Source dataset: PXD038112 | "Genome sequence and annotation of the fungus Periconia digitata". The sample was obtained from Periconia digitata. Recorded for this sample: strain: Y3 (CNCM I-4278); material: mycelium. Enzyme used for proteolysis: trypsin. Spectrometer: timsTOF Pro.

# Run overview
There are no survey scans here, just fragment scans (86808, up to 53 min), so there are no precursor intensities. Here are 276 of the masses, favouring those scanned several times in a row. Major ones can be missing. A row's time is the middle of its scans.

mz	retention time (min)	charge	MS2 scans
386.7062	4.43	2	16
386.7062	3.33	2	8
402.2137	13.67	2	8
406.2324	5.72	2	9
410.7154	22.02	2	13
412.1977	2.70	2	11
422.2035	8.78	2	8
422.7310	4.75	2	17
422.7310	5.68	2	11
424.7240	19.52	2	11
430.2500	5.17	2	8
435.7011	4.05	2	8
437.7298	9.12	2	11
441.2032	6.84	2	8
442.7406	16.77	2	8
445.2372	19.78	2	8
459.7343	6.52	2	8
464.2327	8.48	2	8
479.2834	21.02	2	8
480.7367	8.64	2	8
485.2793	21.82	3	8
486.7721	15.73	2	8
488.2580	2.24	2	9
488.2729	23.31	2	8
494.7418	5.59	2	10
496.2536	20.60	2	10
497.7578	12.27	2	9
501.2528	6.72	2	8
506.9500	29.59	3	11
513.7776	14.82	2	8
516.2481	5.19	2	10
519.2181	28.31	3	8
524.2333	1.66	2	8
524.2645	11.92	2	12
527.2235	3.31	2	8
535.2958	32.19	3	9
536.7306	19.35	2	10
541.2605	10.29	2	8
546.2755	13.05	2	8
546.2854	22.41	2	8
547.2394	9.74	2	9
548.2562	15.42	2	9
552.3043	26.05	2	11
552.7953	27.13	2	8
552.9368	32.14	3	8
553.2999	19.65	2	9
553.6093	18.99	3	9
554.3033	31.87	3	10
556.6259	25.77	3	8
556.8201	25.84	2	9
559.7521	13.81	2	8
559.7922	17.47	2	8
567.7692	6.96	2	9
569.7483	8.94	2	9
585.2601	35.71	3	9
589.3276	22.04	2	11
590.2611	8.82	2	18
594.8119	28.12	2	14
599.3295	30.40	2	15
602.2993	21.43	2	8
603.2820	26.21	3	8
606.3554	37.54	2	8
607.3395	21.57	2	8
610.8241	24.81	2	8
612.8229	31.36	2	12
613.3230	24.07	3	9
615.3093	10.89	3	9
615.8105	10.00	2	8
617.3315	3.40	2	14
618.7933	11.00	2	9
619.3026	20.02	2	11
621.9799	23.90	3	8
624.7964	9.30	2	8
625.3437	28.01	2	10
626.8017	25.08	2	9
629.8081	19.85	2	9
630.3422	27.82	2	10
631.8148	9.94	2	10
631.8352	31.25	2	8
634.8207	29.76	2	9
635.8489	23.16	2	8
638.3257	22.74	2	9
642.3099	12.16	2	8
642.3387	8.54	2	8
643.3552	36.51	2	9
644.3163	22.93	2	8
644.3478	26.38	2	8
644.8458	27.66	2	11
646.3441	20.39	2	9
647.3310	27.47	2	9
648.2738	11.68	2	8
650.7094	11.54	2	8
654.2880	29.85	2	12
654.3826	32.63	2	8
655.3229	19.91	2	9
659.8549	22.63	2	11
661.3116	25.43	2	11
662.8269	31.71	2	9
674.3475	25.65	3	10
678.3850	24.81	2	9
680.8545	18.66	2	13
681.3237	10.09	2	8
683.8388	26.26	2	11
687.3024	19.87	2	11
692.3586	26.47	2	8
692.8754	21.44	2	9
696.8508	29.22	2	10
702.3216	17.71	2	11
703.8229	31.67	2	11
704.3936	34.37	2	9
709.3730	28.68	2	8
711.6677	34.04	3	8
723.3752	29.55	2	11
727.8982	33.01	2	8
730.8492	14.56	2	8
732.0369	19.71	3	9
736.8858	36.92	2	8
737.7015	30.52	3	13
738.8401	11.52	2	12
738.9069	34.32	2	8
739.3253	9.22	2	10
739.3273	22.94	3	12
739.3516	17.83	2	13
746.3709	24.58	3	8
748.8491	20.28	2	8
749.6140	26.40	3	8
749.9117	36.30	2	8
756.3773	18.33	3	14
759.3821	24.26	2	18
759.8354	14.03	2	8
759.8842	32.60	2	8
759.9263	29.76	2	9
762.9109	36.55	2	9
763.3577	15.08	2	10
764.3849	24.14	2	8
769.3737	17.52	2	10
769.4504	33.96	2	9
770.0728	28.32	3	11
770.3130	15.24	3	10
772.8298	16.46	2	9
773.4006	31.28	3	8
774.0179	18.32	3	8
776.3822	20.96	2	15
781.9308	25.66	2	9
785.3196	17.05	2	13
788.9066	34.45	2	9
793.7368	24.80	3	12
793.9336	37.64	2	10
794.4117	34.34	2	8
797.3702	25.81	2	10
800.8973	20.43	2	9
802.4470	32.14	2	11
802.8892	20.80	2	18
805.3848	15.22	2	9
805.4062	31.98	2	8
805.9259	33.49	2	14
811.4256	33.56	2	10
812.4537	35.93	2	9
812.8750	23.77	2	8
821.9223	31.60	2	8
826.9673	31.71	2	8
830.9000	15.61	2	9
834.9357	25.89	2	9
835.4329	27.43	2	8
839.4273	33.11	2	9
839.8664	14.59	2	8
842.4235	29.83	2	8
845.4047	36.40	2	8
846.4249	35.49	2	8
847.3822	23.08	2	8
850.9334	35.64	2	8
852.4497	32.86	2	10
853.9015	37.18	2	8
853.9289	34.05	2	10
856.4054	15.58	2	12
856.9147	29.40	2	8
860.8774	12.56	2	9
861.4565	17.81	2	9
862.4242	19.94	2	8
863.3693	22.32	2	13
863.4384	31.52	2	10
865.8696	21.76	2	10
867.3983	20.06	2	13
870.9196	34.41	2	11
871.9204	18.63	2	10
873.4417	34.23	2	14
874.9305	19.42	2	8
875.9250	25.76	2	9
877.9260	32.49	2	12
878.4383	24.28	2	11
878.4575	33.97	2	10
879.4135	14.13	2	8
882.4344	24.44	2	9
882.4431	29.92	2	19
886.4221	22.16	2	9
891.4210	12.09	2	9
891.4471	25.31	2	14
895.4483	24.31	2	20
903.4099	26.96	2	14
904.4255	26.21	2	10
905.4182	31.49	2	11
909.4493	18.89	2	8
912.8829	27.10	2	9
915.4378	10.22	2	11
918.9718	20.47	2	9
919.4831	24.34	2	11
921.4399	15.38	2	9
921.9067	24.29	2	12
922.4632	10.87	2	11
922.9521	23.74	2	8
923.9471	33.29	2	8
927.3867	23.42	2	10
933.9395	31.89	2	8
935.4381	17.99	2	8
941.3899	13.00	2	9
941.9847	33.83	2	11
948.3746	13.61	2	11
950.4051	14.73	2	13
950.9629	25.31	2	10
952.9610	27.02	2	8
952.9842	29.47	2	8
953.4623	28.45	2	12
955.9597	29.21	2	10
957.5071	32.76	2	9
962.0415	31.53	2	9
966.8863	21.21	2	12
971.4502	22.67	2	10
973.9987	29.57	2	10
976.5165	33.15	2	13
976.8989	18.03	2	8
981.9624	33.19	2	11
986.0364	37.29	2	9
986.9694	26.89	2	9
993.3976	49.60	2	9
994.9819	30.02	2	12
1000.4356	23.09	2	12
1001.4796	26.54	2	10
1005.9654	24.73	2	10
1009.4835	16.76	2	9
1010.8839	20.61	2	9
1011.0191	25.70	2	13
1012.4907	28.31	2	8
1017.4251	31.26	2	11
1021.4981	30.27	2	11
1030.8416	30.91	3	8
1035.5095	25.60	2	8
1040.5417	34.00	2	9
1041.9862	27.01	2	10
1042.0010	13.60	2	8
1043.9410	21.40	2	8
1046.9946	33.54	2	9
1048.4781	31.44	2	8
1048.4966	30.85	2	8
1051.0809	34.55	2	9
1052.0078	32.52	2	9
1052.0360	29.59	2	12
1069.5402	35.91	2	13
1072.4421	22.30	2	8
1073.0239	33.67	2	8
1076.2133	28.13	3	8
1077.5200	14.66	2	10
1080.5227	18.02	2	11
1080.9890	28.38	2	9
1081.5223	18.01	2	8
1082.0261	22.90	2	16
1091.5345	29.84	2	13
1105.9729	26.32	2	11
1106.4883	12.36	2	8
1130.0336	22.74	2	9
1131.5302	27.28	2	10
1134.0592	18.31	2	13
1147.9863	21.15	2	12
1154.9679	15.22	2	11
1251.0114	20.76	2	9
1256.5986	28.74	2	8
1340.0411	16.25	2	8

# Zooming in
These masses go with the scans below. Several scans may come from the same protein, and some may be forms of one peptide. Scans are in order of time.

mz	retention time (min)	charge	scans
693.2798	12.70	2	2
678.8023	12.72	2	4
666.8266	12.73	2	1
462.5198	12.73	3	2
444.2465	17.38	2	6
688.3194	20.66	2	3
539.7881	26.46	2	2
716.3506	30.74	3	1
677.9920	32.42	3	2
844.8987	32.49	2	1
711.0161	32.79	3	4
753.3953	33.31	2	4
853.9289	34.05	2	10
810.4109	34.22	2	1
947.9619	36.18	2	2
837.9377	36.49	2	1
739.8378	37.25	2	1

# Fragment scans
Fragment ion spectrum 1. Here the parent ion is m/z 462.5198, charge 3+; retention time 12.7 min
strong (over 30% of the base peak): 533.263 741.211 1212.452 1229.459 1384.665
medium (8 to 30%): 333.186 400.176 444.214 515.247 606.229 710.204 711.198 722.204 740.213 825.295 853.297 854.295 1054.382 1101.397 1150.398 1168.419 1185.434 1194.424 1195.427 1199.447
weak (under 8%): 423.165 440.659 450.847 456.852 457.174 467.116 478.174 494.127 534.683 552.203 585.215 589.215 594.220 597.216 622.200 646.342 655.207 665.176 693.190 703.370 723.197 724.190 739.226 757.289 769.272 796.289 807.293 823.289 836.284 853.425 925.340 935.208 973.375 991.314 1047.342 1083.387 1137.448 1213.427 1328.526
Peptide: GVQEESGLAETGR plus an iron(III) ion in place of three protons (+52.911 Da), site not determined, fairly high, 90%
Protein: ATP synthase subunit alpha (PDIGIT_LOCUS2153, A0A9W4U388)
Fragment ions: y3 (333.186), y4-H2O (444.214), precursor-NH3(3+) (456.852), b4 (467.116), y5-H2O (515.247), y5 (533.263), y11-H2O(2+) (606.229), y6 (646.342), b6-H2O (665.176), y7 (703.370), b7-H2O (722.204), b7 (740.213), a8 (825.295), b8 (853.297), y10-H2O (1083.387), y10 (1101.397), b12-NH3 (1194.424), b12-NH3 13C (1195.427), y11-NH3 (1212.452), y11 (1229.459), y12 (1328.526)

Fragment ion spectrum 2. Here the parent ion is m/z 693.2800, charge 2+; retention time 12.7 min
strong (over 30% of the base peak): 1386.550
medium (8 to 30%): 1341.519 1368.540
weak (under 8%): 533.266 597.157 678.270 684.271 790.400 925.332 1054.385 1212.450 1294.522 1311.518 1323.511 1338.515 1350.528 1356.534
Peptide: GVQEESGLAETGR and an iron(III) ion in place of three protons (+52.911 Da), position not fixed by the fragments, low, 40%
Protein: ATP synthase subunit alpha (PDIGIT_LOCUS2153, A0A9W4U388), if the peptide is right
Fragment ions: y5 (533.266), precursor-H2O(2+) (684.271), y8 (790.400), y11-NH3 (1212.450), y12-NH3 (1311.518)

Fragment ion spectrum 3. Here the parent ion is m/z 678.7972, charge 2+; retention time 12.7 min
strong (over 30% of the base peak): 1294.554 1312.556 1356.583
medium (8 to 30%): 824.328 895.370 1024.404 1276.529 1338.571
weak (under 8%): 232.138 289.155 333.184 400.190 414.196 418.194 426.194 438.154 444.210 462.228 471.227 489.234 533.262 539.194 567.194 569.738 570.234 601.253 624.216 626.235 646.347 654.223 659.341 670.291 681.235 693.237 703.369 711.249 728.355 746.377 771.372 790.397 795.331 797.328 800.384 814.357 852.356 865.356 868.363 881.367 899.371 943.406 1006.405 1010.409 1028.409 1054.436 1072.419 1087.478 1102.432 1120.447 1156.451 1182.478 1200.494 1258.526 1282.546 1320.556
Compared with scan 1, the neutral mass is about 28.96 Da lighter. Recurring here: scan 1's y3, y5, y6 and y7. Moved by the same mass: scan 1's b7 to 711.249, b8 to 824.328, y11 to 1200.494.
Peptide: GVQEESGLAETGR, carrying an aluminium ion in place of three protons (+23.958 Da) at an undetermined site, fairly high, 90%
Protein: ATP synthase subunit alpha (PDIGIT_LOCUS2153, A0A9W4U388)
Fragment ions: y2 (232.138), y3 (333.184), b4 (414.196), y4-H2O (444.210), y4 (462.228), y5 (533.262), b5 (567.194), a6 (626.235), y6 (646.347), b6 (654.223), precursor-NH3(2+) (670.291), b7-H2O (693.237), y7 (703.369), b7 (711.249), y8 (790.397), b8 (824.328), b9 (895.370), y9 (943.406), b10-H2O (1006.405), b10 (1024.404), y10-H2O (1054.436), b12 (1182.478), y11 (1200.494), y12-NH3 (1282.546), precursor (1356.583)

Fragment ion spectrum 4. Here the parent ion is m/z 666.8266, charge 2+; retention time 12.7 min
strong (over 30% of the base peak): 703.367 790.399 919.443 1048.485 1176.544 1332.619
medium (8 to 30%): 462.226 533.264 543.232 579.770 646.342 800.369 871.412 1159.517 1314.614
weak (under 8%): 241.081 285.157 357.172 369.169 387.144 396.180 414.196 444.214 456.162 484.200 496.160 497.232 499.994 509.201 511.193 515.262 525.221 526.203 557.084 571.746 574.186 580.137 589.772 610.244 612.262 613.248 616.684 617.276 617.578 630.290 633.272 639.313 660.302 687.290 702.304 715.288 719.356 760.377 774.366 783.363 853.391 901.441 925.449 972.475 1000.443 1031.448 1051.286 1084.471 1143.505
Relative to scan 3, the neutral mass is about 23.94 Da lighter. Recurring here: that scan's b4, y4, y5, y6, y7 and y8. Shifted by that mass: scan 3's b8 to 800.369, b9 to 871.412, b10 to 1000.443, y11 to 1176.544.
Peptide: GVQEESGLAETGR, fairly high, 90%
Protein: ATP synthase subunit alpha (PDIGIT_LOCUS2153, A0A9W4U388)
Fragment ions: b3 (285.157), int(VQE) (357.172), b4-H2O (396.180), b4 (414.196), y4-H2O (444.214), y4 (462.226), y5-H2O (515.262), b5-H2O (525.221), b5-NH3 (526.203), y5 (533.264), b5 (543.232), y11-H2O(2+) (579.770), b6-H2O (612.262), b6-NH3 (613.248), y6 (646.342), b7 (687.290), y7 (703.367), y8 (790.399), b8 (800.369), b9-H2O (853.391), b9 (871.412), y9-H2O (901.441), y9 (919.443), b10 (1000.443), y10-NH3 (1031.448), y10 (1048.485), b11-NH3 (1084.471), y11-NH3 (1159.517), y11 (1176.544)

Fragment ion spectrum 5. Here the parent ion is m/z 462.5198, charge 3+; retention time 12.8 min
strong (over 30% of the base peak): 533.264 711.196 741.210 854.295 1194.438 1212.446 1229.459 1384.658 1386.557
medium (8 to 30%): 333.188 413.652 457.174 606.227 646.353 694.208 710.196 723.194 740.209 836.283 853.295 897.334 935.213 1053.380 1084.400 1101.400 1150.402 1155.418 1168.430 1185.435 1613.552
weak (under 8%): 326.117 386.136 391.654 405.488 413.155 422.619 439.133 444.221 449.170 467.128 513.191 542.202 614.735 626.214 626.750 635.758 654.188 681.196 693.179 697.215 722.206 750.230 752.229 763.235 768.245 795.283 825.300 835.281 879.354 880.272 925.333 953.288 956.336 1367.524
Peptide: GVQEESGLAETGR with an iron(III) ion in place of three protons (+52.911 Da) (unlocalised), low, 40%
Protein: ATP synthase subunit alpha (PDIGIT_LOCUS2153, A0A9W4U388), if the peptide is right
Fragment ions: y3 (333.188), y4-H2O (444.221), y5 (533.264), y10-H2O(2+) (542.202), y11-H2O(2+) (606.227), y6 (646.353), b7-H2O (722.206), b7 (740.209), a8 (825.300), b8-H2O (835.281), b8 (853.295), b10 (1053.380), y10 (1101.400), y11-NH3 (1212.446), y11 (1229.459)

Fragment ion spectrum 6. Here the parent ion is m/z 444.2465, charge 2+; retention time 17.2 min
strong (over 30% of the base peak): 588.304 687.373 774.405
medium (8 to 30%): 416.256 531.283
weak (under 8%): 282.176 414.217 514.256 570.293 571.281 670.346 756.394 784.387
Peptide: LSVGDGIAR, high, 99%
Protein: ATP synthase subunit alpha (PDIGIT_LOCUS2153, A0A9W4U388)
Fragment ions: b3-H2O (282.176), y4 (416.256), y5-NH3 (514.256), y5 (531.283), y6-H2O (570.293), y6-NH3 (571.281), y6 (588.304), y7-NH3 (670.346), y7 (687.373), y8-H2O (756.394), y8 (774.405)

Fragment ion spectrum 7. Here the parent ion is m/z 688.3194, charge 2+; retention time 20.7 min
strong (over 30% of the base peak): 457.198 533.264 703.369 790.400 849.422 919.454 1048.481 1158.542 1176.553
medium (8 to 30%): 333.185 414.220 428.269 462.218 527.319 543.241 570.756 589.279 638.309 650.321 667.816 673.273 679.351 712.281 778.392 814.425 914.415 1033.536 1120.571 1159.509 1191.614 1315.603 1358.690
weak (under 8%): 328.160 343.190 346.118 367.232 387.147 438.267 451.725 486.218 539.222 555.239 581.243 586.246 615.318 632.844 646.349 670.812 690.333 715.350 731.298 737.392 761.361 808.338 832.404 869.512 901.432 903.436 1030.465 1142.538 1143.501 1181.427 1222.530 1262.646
Against scan 4, the neutral mass is about 42.99 Da heavier. The peaks in common include scan 4's y5, y6, y7, y8, y9, y10 and y11. Shifted by that mass: scan 4's b9 to 914.415.
Peptide: [Carbamyl]-GVQEESGLAETGR, fairly high, 85%
Protein: ATP synthase subunit alpha (PDIGIT_LOCUS2153, A0A9W4U388)
Fragment ions: b3 (328.160), y3 (333.185), int(QEE) (387.147), b4 (457.198), int(VQEE) (486.218), y5 (533.264), b5 (586.246), y12(2+) (638.309), y6 (646.349), b6 (673.273), y7 (703.369), b7-H2O (712.281), y8 (790.400), y9-H2O (901.432), b9 (914.415), y9 (919.454), y10-H2O (1030.465), y10 (1048.481), y11-H2O (1158.542), y11-NH3 (1159.509), y11 (1176.553)

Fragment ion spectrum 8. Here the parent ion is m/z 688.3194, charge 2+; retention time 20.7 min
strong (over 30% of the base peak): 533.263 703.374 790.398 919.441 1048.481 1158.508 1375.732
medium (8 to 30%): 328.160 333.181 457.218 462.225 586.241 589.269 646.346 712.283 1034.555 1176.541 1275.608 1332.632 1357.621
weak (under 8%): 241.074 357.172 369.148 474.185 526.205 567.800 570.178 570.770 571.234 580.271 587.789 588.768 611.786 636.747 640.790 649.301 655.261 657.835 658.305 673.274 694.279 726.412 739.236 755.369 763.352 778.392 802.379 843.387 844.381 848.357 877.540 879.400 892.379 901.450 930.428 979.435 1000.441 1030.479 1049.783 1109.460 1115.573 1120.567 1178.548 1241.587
The same precursor as scan 7 and at about the same time. The peaks in common include scan 7's b6, y5, y6, y7, y8, y9, y10 and y11.
Peptide: [Carbamyl]-GVQEESGLAETGR, fairly high, 90%
Protein: ATP synthase subunit alpha (PDIGIT_LOCUS2153, A0A9W4U388)
Fragment ions: b3 (328.160), int(VQE) (357.172), y4 (462.225), y5 (533.263), b5 (586.241), y11(2+) (588.768), y6 (646.346), b6-H2O (655.261), b6 (673.274), y7 (703.374), b7-H2O (712.283), y8 (790.398), y9 (919.441), y10-H2O (1030.479), y10 (1048.481), y11 (1176.541), y12 (1275.608)

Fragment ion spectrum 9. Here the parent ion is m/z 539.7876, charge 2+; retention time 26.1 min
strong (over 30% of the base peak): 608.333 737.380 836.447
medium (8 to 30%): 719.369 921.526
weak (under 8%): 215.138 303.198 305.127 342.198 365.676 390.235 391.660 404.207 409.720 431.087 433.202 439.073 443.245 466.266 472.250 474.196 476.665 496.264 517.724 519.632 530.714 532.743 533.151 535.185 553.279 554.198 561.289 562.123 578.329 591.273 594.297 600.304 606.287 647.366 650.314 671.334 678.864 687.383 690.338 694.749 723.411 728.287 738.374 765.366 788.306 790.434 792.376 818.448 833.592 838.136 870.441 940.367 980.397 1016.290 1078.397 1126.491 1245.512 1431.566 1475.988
Peptide: ELVEFASGVK, high, 99%
Protein: ATP synthase subunit alpha (PDIGIT_LOCUS2153, A0A9W4U388)
Fragment ions: a2 (215.138), y3 (303.198), b3 (342.198), y4 (390.235), y8-H2O(2+) (409.720), y9-H2O(2+) (466.266), b5-H2O (600.304), y6 (608.333), b6-H2O (671.334), y7-H2O (719.369), y7 (737.380), y8-H2O (818.448), y8 (836.447)

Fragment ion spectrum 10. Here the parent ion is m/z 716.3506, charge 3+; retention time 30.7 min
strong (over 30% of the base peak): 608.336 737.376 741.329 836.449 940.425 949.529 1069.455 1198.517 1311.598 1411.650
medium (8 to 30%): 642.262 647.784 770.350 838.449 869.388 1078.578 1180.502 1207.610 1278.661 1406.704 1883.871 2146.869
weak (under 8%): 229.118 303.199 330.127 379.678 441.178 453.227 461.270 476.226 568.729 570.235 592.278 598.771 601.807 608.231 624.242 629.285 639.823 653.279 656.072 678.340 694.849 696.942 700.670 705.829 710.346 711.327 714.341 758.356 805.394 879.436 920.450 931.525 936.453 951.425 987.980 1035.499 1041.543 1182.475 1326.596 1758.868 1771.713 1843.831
Relative to scan 9, the neutral mass is about 1068.47 Da heavier. Recurring here: scan 9's y3, y6, y7 and y8.
Peptide: VHGM[Oxidation]SNVQAEELVEFASGVK, high, 98%
Protein: ATP synthase subunit alpha (PDIGIT_LOCUS2153, A0A9W4U388)
Fragment ions: int(VE) (229.118), y3 (303.199), int(AEE) (330.127), y5 (461.270), y6 (608.336), b6-H2O (624.242), y12(2+) (639.823), b6 (642.262), b12-NH3(2+) (647.784), y13-H2O(2+) (694.849), b13(2+) (705.829), precursor-H2O(3+) (710.346), y7 (737.376), b7 (741.329), b14(2+) (770.350), b8-CH4SO (805.394), y8 (836.449), b8 (869.388), y9-H2O (931.525), b9 (940.425), y9 (949.529), b18(2+) (951.425), b10 (1069.455), y10 (1078.578), b11-H2O (1180.502), b11 (1198.517), y11 (1207.610), y12 (1278.661), b12 (1311.598), y13 (1406.704), b18-H2O (1883.871)

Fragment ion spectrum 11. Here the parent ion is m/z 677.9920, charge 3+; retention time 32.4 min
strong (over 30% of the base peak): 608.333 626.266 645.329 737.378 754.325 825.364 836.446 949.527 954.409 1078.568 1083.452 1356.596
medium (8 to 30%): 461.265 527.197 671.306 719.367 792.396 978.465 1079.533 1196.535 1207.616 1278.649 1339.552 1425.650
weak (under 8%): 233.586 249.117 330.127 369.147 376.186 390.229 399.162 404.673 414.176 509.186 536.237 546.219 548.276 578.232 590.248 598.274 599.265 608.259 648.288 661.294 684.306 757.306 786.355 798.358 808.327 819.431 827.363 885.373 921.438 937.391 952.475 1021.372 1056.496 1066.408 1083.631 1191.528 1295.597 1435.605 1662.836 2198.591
Relative to scan 9, the neutral mass is about 953.39 Da heavier. Recurring here: scan 9's y4, y6, y7 and y8. Moved by the same mass: that scan's b3 to 1295.597 (b12 here).
Peptide: HGMSNVQAEELVEFASGVK, high, 99%
Protein: ATP synthase subunit alpha (PDIGIT_LOCUS2153, A0A9W4U388)
Fragment ions: int(AEE) (330.127), b7-NH3(2+) (369.147), int(VEF) (376.186), y4 (390.229), b8-NH3(2+) (404.673), y5 (461.265), b5-H2O (509.186), b5 (527.197), b11-NH3(2+) (590.248), a6 (598.274), b6-H2O (608.259), y6 (608.333), b6 (626.266), y7-H2O (719.367), y7 (737.378), b7 (754.325), b14(2+) (786.355), b8-NH3 (808.327), y8-NH3 (819.431), b8 (825.364), y8 (836.446), b17-NH3(2+) (885.373), b9-NH3 (937.391), y9 (949.527), b9 (954.409), b10-NH3 (1066.408), y10 (1078.568), b10 (1083.452), b11 (1196.535), y11 (1207.616), y12 (1278.649), b12 (1295.597)

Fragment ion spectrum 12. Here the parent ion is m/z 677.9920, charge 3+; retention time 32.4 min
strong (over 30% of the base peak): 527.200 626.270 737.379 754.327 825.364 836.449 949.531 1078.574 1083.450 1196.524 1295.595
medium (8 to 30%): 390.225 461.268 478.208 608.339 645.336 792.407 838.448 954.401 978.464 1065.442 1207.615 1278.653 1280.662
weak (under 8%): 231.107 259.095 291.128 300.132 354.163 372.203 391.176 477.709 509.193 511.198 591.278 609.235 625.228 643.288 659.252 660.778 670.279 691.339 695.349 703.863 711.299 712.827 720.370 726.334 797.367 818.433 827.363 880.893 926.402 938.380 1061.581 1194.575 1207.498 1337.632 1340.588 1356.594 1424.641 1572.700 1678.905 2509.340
The same precursor as scan 11 and at about the same time. Recurring here: that scan's y5, y6, y7, y8, y9, y10, y11 and y12.
Peptide: HGMSNVQAEELVEFASGVK, high, 99%
Protein: ATP synthase subunit alpha (PDIGIT_LOCUS2153, A0A9W4U388)
Fragment ions: y5 (461.268), b9(2+) (477.709), b5-H2O (509.193), b5 (527.200), y6 (608.339), b6 (626.270), y13-NH3(2+) (695.349), y13(2+) (703.863), b13(2+) (712.827), a7 (726.334), y7 (737.379), b7 (754.327), a8 (797.367), y8-H2O (818.433), b8 (825.364), y8 (836.449), y9 (949.531), b9 (954.401), b10-H2O (1065.442), y10 (1078.574), b10 (1083.450), b11 (1196.524), y11 (1207.615), y12 (1278.653), b12 (1295.595), b13 (1424.641)

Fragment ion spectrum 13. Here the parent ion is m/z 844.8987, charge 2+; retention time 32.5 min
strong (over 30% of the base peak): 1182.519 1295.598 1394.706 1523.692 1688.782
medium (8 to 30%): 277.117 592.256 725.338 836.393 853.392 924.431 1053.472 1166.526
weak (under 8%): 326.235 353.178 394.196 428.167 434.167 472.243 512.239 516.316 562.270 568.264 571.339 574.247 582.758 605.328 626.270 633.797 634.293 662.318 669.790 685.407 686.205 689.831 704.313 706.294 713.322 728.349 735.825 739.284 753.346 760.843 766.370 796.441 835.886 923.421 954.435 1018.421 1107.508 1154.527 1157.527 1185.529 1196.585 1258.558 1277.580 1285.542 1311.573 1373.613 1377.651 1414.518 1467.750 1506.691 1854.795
Peptide: VHGMSNVQAEELVEF, high, 99%
Protein: ATP synthase subunit alpha (PDIGIT_LOCUS2153, A0A9W4U388)
Fragment ions: y2-H2O (277.117), y3 (394.196), b11-H2O(2+) (582.758), b6 (626.270), b7 (725.338), b14-H2O(2+) (753.346), precursor-H2O(2+) (835.886), y7 (836.393), b8 (853.392), b9 (924.431), b10 (1053.472), a11 (1154.527), b11 (1182.519), b12-H2O (1277.580), b12 (1295.598), b13-NH3 (1377.651), b14-NH3 (1506.691), b14 (1523.692), precursor (1688.782)

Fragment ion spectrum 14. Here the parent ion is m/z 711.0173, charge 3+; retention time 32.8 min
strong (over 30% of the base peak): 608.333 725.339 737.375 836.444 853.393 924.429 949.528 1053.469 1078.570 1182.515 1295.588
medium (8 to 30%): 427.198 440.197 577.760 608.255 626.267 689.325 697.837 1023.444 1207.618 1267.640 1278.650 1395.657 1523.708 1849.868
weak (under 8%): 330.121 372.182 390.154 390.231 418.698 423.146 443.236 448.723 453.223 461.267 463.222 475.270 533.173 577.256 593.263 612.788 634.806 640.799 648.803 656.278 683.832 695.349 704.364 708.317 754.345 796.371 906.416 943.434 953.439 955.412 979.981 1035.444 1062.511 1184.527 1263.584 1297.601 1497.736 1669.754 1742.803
Compared with scan 10, the neutral mass is about 16.00 Da lighter. The peaks in common include scan 10's y5, y6, y7, y8, y9, y10, y11 and y12. Shifted by that mass: scan 10's b6 to 626.267, b7 to 725.339, b8 to 853.393, b9 to 924.429, b10 to 1053.469.
Peptide: VHGMSNVQAEELVEFASGVK, high, 99%
Protein: ATP synthase subunit alpha (PDIGIT_LOCUS2153, A0A9W4U388)
Fragment ions: y4 (390.231), b8(2+) (427.198), y5 (461.267), y9(2+) (475.270), b6-H2O (608.255), y6 (608.333), b6 (626.267), b13-NH3(2+) (689.325), y13-NH3(2+) (695.349), b13(2+) (697.837), b7-NH3 (708.317), b7 (725.339), y7 (737.375), y8 (836.444), b8 (853.393), b9-H2O (906.416), b9 (924.429), b18(2+) (943.434), y9 (949.528), b10 (1053.469), y10 (1078.570), b11 (1182.515), y11 (1207.618), y12 (1278.650), b12 (1295.588), b14 (1523.708)

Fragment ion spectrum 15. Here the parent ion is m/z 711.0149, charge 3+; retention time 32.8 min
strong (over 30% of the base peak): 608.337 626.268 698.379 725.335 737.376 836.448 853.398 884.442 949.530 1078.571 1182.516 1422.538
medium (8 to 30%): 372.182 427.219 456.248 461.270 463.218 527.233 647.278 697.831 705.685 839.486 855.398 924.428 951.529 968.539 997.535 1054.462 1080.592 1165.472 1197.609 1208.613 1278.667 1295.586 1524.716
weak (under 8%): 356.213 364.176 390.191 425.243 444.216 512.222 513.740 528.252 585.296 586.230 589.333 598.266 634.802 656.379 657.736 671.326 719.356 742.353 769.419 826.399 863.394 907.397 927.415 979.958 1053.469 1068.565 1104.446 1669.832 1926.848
The same precursor as scan 14 and at about the same time. Recurring here: that scan's b13(2+), y5, y6, y7, y8, y9, y10 and y12.
Peptide: VHGMSNVQAEELVEFASGVK, high, 99%
Protein: ATP synthase subunit alpha (PDIGIT_LOCUS2153, A0A9W4U388)
Fragment ions: y5 (461.270), b5 (512.222), b10(2+) (527.233), y6 (608.337), b6 (626.268), b13(2+) (697.831), y7-H2O (719.356), b7 (725.335), y7 (737.376), y8 (836.448), b8 (853.398), b9-NH3 (907.397), b9 (924.428), y9 (949.530), b10 (1053.469), y10 (1078.571), b11-NH3 (1165.472), b11 (1182.516), y12 (1278.667), b12 (1295.586)

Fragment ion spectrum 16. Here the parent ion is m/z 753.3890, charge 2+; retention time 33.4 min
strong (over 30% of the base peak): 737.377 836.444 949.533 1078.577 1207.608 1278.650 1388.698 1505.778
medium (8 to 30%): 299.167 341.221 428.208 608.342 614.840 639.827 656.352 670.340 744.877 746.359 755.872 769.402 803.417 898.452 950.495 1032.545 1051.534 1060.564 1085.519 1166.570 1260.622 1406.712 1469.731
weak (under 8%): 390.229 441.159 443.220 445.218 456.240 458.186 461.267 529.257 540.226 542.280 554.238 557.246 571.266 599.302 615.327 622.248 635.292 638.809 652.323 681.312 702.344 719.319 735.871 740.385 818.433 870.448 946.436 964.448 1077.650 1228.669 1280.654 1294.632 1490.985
Against scan 9, the neutral mass is about 427.20 Da heavier. The peaks in common include that scan's y4, y6, y7 and y8. Shifted by that mass: scan 9's b3 to 769.402 (b7 here).
Peptide: VQAEELVEFASGVK, high, 99%
Protein: ATP synthase subunit alpha (PDIGIT_LOCUS2153, A0A9W4U388)
Fragment ions: b3 (299.167), y4 (390.229), b4 (428.208), int(QAEE) (458.186), y5 (461.267), a5 (529.257), b5-NH3 (540.226), b5 (557.246), y6 (608.342), y12(2+) (639.827), b6-H2O (652.323), b6 (670.340), y7 (737.377), precursor-NH3(2+) (744.877), b7 (769.402), y8-H2O (818.433), y8 (836.444), a8 (870.448), b8 (898.452), y9 (949.533), y10-H2O (1060.564), y10 (1078.577), y11 (1207.608), b12 (1260.622), y12 (1278.650), y13-H2O (1388.698), y13 (1406.712), precursor (1505.778)

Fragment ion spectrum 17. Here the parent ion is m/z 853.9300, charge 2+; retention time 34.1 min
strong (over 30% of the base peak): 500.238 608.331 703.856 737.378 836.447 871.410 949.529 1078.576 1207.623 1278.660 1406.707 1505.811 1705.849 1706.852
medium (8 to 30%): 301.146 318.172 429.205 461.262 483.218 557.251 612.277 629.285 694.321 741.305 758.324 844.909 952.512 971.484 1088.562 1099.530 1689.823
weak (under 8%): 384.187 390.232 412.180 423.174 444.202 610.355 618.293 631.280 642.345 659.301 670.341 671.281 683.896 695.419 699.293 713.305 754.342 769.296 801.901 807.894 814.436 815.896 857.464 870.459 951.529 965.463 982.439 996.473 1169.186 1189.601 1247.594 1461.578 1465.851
Compared with scan 16, this peptide measures about 201.08 Da heavier. The peaks in common include scan 16's y6, y7, y8, y9, y10, y11, y12 and y13. Shifted by that mass: that scan's b3 to 500.238 (b5 here), b4 to 629.285 (b6 here), b5 to 758.324 (b7 here), b6 to 871.410 (b8 here), b8 to 1099.530 (b10 here).
Peptide: SNVQAEELVEFASGVK, high, 99%
Protein: ATP synthase subunit alpha (PDIGIT_LOCUS2153, A0A9W4U388)
Fragment ions: b3 (301.146), y4 (390.232), b4-NH3 (412.180), b4 (429.205), y5 (461.262), b5-NH3 (483.218), b5 (500.238), y6 (608.331), b6 (629.285), y13(2+) (703.856), y7 (737.378), b7-NH3 (741.305), b7 (758.324), y15-NH3(2+) (801.901), y8 (836.447), precursor-H2O(2+) (844.909), b8 (871.410), y9 (949.529), y10 (1078.576), b10 (1099.530), y11-H2O (1189.601), y11 (1207.623), y12 (1278.660), y13 (1406.707), precursor (1706.852)

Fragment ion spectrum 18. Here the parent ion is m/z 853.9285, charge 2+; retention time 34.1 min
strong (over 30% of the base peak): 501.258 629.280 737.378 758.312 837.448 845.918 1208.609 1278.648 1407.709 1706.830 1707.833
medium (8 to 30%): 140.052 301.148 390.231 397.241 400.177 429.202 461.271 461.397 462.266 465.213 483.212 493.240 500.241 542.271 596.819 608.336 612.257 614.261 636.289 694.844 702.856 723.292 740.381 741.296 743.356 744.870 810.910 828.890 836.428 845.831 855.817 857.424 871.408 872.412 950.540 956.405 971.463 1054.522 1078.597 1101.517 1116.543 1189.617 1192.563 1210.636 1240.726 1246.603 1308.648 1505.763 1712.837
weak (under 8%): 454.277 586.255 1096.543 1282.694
The same precursor as scan 17 and at about the same time. Recurring here: that scan's b5, b6, b8, y4, y5, y6, y7 and y12.
Peptide: SNVQAEELVEFASGVK, high, 99%
Protein: ATP synthase subunit alpha (PDIGIT_LOCUS2153, A0A9W4U388)
Fragment ions: b3 (301.148), y4 (390.231), b4 (429.202), y5 (461.271), b5-NH3 (483.212), b5 (500.241), y6 (608.336), b6-NH3 (612.257), b6 (629.280), y13-H2O(2+) (694.844), y7 (737.378), b7-NH3 (741.296), y14-NH3(2+) (744.870), b8 (871.408), y12 (1278.648), y14 (1505.763)

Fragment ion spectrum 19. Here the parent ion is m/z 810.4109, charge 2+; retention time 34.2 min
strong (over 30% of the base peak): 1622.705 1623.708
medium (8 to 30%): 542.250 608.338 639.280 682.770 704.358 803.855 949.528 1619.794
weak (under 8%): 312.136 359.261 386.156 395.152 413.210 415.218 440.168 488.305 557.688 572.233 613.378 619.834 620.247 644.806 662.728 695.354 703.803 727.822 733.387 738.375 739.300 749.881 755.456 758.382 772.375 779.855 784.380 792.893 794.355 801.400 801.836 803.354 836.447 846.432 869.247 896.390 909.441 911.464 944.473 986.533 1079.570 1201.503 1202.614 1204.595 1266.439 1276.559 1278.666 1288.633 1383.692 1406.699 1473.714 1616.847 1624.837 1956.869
Against scan 18, the neutral mass is about 87.04 Da lighter. The peaks in common include scan 18's y6 and y12. Shifted by that mass: that scan's b5 to 413.210 (b4 here), b6 to 542.250 (b5 here), b8 to 784.380 (b7 here).
Peptide: NVQAEELVEFASGVK, high, 99%
Protein: ATP synthase subunit alpha (PDIGIT_LOCUS2153, A0A9W4U388)
Fragment ions: b4 (413.210), b5 (542.250), y6 (608.338), y13-NH3(2+) (695.354), b7 (784.380), precursor-H2O(2+) (801.400), y8 (836.447), y9 (949.528), y12 (1278.666), y13 (1406.699), b14 (1473.714)

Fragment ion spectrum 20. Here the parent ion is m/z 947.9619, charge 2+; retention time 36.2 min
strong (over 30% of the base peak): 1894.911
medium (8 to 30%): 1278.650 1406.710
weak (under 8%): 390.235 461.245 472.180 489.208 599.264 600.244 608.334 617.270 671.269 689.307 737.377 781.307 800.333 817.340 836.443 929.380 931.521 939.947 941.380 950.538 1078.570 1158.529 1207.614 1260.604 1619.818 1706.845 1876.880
Relative to scan 11, the neutral mass is about 137.04 Da lighter. The peaks in common include scan 11's y4, y6, y7, y8, y10, y11 and y12. Shifted by that mass: that scan's b7 to 617.270 (b6 here), b12 to 1158.529 (b11 here).
Peptide: GMSNVQAEELVEFASGVK, high, 99%
Protein: ATP synthase subunit alpha (PDIGIT_LOCUS2153, A0A9W4U388)
Fragment ions: y4 (390.235), b5-NH3 (472.180), b5 (489.208), b6-H2O (599.264), b6-NH3 (600.244), y6 (608.334), b6 (617.270), b7-NH3 (671.269), y7 (737.377), b8 (817.340), y8 (836.443), y9-H2O (931.521), y10 (1078.570), b11 (1158.529), y11 (1207.614), y12 (1278.650), y13 (1406.710), y15 (1619.818), y16 (1706.845), precursor (1894.911)

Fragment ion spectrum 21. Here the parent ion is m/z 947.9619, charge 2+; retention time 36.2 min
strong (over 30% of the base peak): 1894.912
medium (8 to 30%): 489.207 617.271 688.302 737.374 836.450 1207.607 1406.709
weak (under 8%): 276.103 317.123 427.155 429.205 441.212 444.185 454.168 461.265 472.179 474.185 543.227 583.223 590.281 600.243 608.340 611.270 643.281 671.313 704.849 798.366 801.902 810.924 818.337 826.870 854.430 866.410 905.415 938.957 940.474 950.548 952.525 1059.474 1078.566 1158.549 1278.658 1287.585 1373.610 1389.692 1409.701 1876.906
The same precursor as scan 20 and at about the same time. Recurring here: scan 20's b11, y6, y7, y8, y10, y11, y12 and y13.
Peptide: GMSNVQAEELVEFASGVK, high, 99%
Protein: ATP synthase subunit alpha (PDIGIT_LOCUS2153, A0A9W4U388)
Fragment ions: b3 (276.103), int(SNVQ) (429.205), y5 (461.265), b5-NH3 (472.179), b5 (489.207), b6-NH3 (600.243), y6 (608.340), b6 (617.271), b7 (688.302), y7 (737.374), y15-NH3(2+) (801.902), y8 (836.450), precursor-H2O(2+) (938.957), b10 (1059.474), y10 (1078.566), b11 (1158.549), y11 (1207.607), y12 (1278.658), b12 (1287.585), y13-NH3 (1389.692), y13 (1406.709), precursor (1894.912)

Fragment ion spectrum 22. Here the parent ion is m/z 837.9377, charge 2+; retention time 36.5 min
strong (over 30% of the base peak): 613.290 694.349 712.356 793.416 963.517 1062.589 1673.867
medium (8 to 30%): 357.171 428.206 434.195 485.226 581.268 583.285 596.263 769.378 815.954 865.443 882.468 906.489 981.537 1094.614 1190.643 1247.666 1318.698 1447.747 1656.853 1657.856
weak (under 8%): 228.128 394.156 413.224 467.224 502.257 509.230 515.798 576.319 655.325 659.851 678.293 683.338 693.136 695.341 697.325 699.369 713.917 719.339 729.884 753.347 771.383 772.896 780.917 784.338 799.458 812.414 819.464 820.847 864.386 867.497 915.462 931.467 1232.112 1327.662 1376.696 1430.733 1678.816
Peptide: NLEAGQVGIVLFGSDR, high, 99%
Protein: ATP synthase subunit alpha (PDIGIT_LOCUS2153, A0A9W4U388)
Fragment ions: b2 (228.128), b3 (357.171), b4 (428.206), y4 (434.195), b5-H2O (467.224), b5 (485.226), y5 (581.268), b6-NH3 (596.263), b6 (613.290), y13(2+) (659.851), y6 (694.349), b7-NH3 (695.341), b7 (712.356), b8 (769.378), y15(2+) (780.917), y7 (793.416), b9-NH3 (865.443), b9 (882.468), y8 (906.489), y9 (963.517), b10 (981.537), y10 (1062.589), b11 (1094.614), y11 (1190.643), y12 (1247.666), y13 (1318.698), y14-NH3 (1430.733), y14 (1447.747)

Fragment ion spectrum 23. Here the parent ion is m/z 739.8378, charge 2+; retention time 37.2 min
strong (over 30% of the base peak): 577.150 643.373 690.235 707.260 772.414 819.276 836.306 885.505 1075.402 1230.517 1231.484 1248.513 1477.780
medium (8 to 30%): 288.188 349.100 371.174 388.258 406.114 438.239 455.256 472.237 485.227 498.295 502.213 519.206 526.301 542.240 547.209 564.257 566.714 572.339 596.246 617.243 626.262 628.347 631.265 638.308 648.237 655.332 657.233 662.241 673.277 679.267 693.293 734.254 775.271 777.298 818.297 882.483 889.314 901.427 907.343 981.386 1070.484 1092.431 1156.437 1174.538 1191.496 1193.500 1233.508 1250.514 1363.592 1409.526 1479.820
Peptide: GMC[Carbamidomethyl]MNLEAGQVGIV, high, 99%
Protein: ATP synthase subunit alpha (PDIGIT_LOCUS2153, A0A9W4U388)
Fragment ions: y3 (288.188), b3 (349.100), y5-NH3 (498.295), int(C[Carbamidomethyl]MNL) (519.206), y6 (572.339), b5-NH3 (577.150), y7 (643.373), a6 (679.267), b6-NH3 (690.235), b6 (707.260), y8 (772.414), b7-H2O (818.297), b7-NH3 (819.276), b7 (836.306), y9 (885.505), b8 (907.343), b10-NH3 (1075.402), b10 (1092.431), b11 (1191.496), b12-H2O (1230.517), b12-NH3 (1231.484), b12 (1248.513)

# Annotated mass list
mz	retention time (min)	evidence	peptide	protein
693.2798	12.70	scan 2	GVQEESGLAETGR with an iron(III) ion in place of three protons (+52.911 Da); the site is not settled (only a guess)	ATP synthase subunit alpha (A0A9W4U388), if the peptide is right
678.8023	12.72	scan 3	GVQEESGLAETGR + an aluminium ion in place of three protons (+23.958 Da) (site open)	ATP synthase subunit alpha (A0A9W4U388)
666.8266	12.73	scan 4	GVQEESGLAETGR	ATP synthase subunit alpha (A0A9W4U388)
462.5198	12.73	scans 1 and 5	GVQEESGLAETGR, carrying an iron(III) ion in place of three protons (+52.911 Da) at an undetermined site	ATP synthase subunit alpha (A0A9W4U388)
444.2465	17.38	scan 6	LSVGDGIAR	ATP synthase subunit alpha (A0A9W4U388)
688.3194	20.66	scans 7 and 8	[Carbamyl]-GVQEESGLAETGR	ATP synthase subunit alpha (A0A9W4U388)
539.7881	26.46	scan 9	ELVEFASGVK	ATP synthase subunit alpha (A0A9W4U388)
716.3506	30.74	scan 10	VHGM[Oxidation]SNVQAEELVEFASGVK	ATP synthase subunit alpha (A0A9W4U388)
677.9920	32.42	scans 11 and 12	HGMSNVQAEELVEFASGVK	ATP synthase subunit alpha (A0A9W4U388)
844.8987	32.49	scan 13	VHGMSNVQAEELVEF	ATP synthase subunit alpha (A0A9W4U388)
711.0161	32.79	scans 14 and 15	VHGMSNVQAEELVEFASGVK	ATP synthase subunit alpha (A0A9W4U388)
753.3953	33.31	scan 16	VQAEELVEFASGVK	ATP synthase subunit alpha (A0A9W4U388)
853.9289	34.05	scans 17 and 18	SNVQAEELVEFASGVK	ATP synthase subunit alpha (A0A9W4U388)
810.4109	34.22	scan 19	NVQAEELVEFASGVK	ATP synthase subunit alpha (A0A9W4U388)
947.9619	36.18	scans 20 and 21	GMSNVQAEELVEFASGVK	ATP synthase subunit alpha (A0A9W4U388)
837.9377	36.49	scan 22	NLEAGQVGIVLFGSDR	ATP synthase subunit alpha (A0A9W4U388)
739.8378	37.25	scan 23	GMC[Carbamidomethyl]MNLEAGQVGIV	ATP synthase subunit alpha (A0A9W4U388)

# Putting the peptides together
- Scans 1, 3, 4, 6, 7, 8, 9, 10, 11, 12, 13, 14, 15, 16, 17, 18, 19, 20, 21, 22 and 23: 12 peptides of ATP synthase subunit alpha (PDIGIT_LOCUS2153, A0A9W4U388). These scans cover residues 62-74 and 76-124 of its 553 residues. Scans 2 and 5 may belong here too.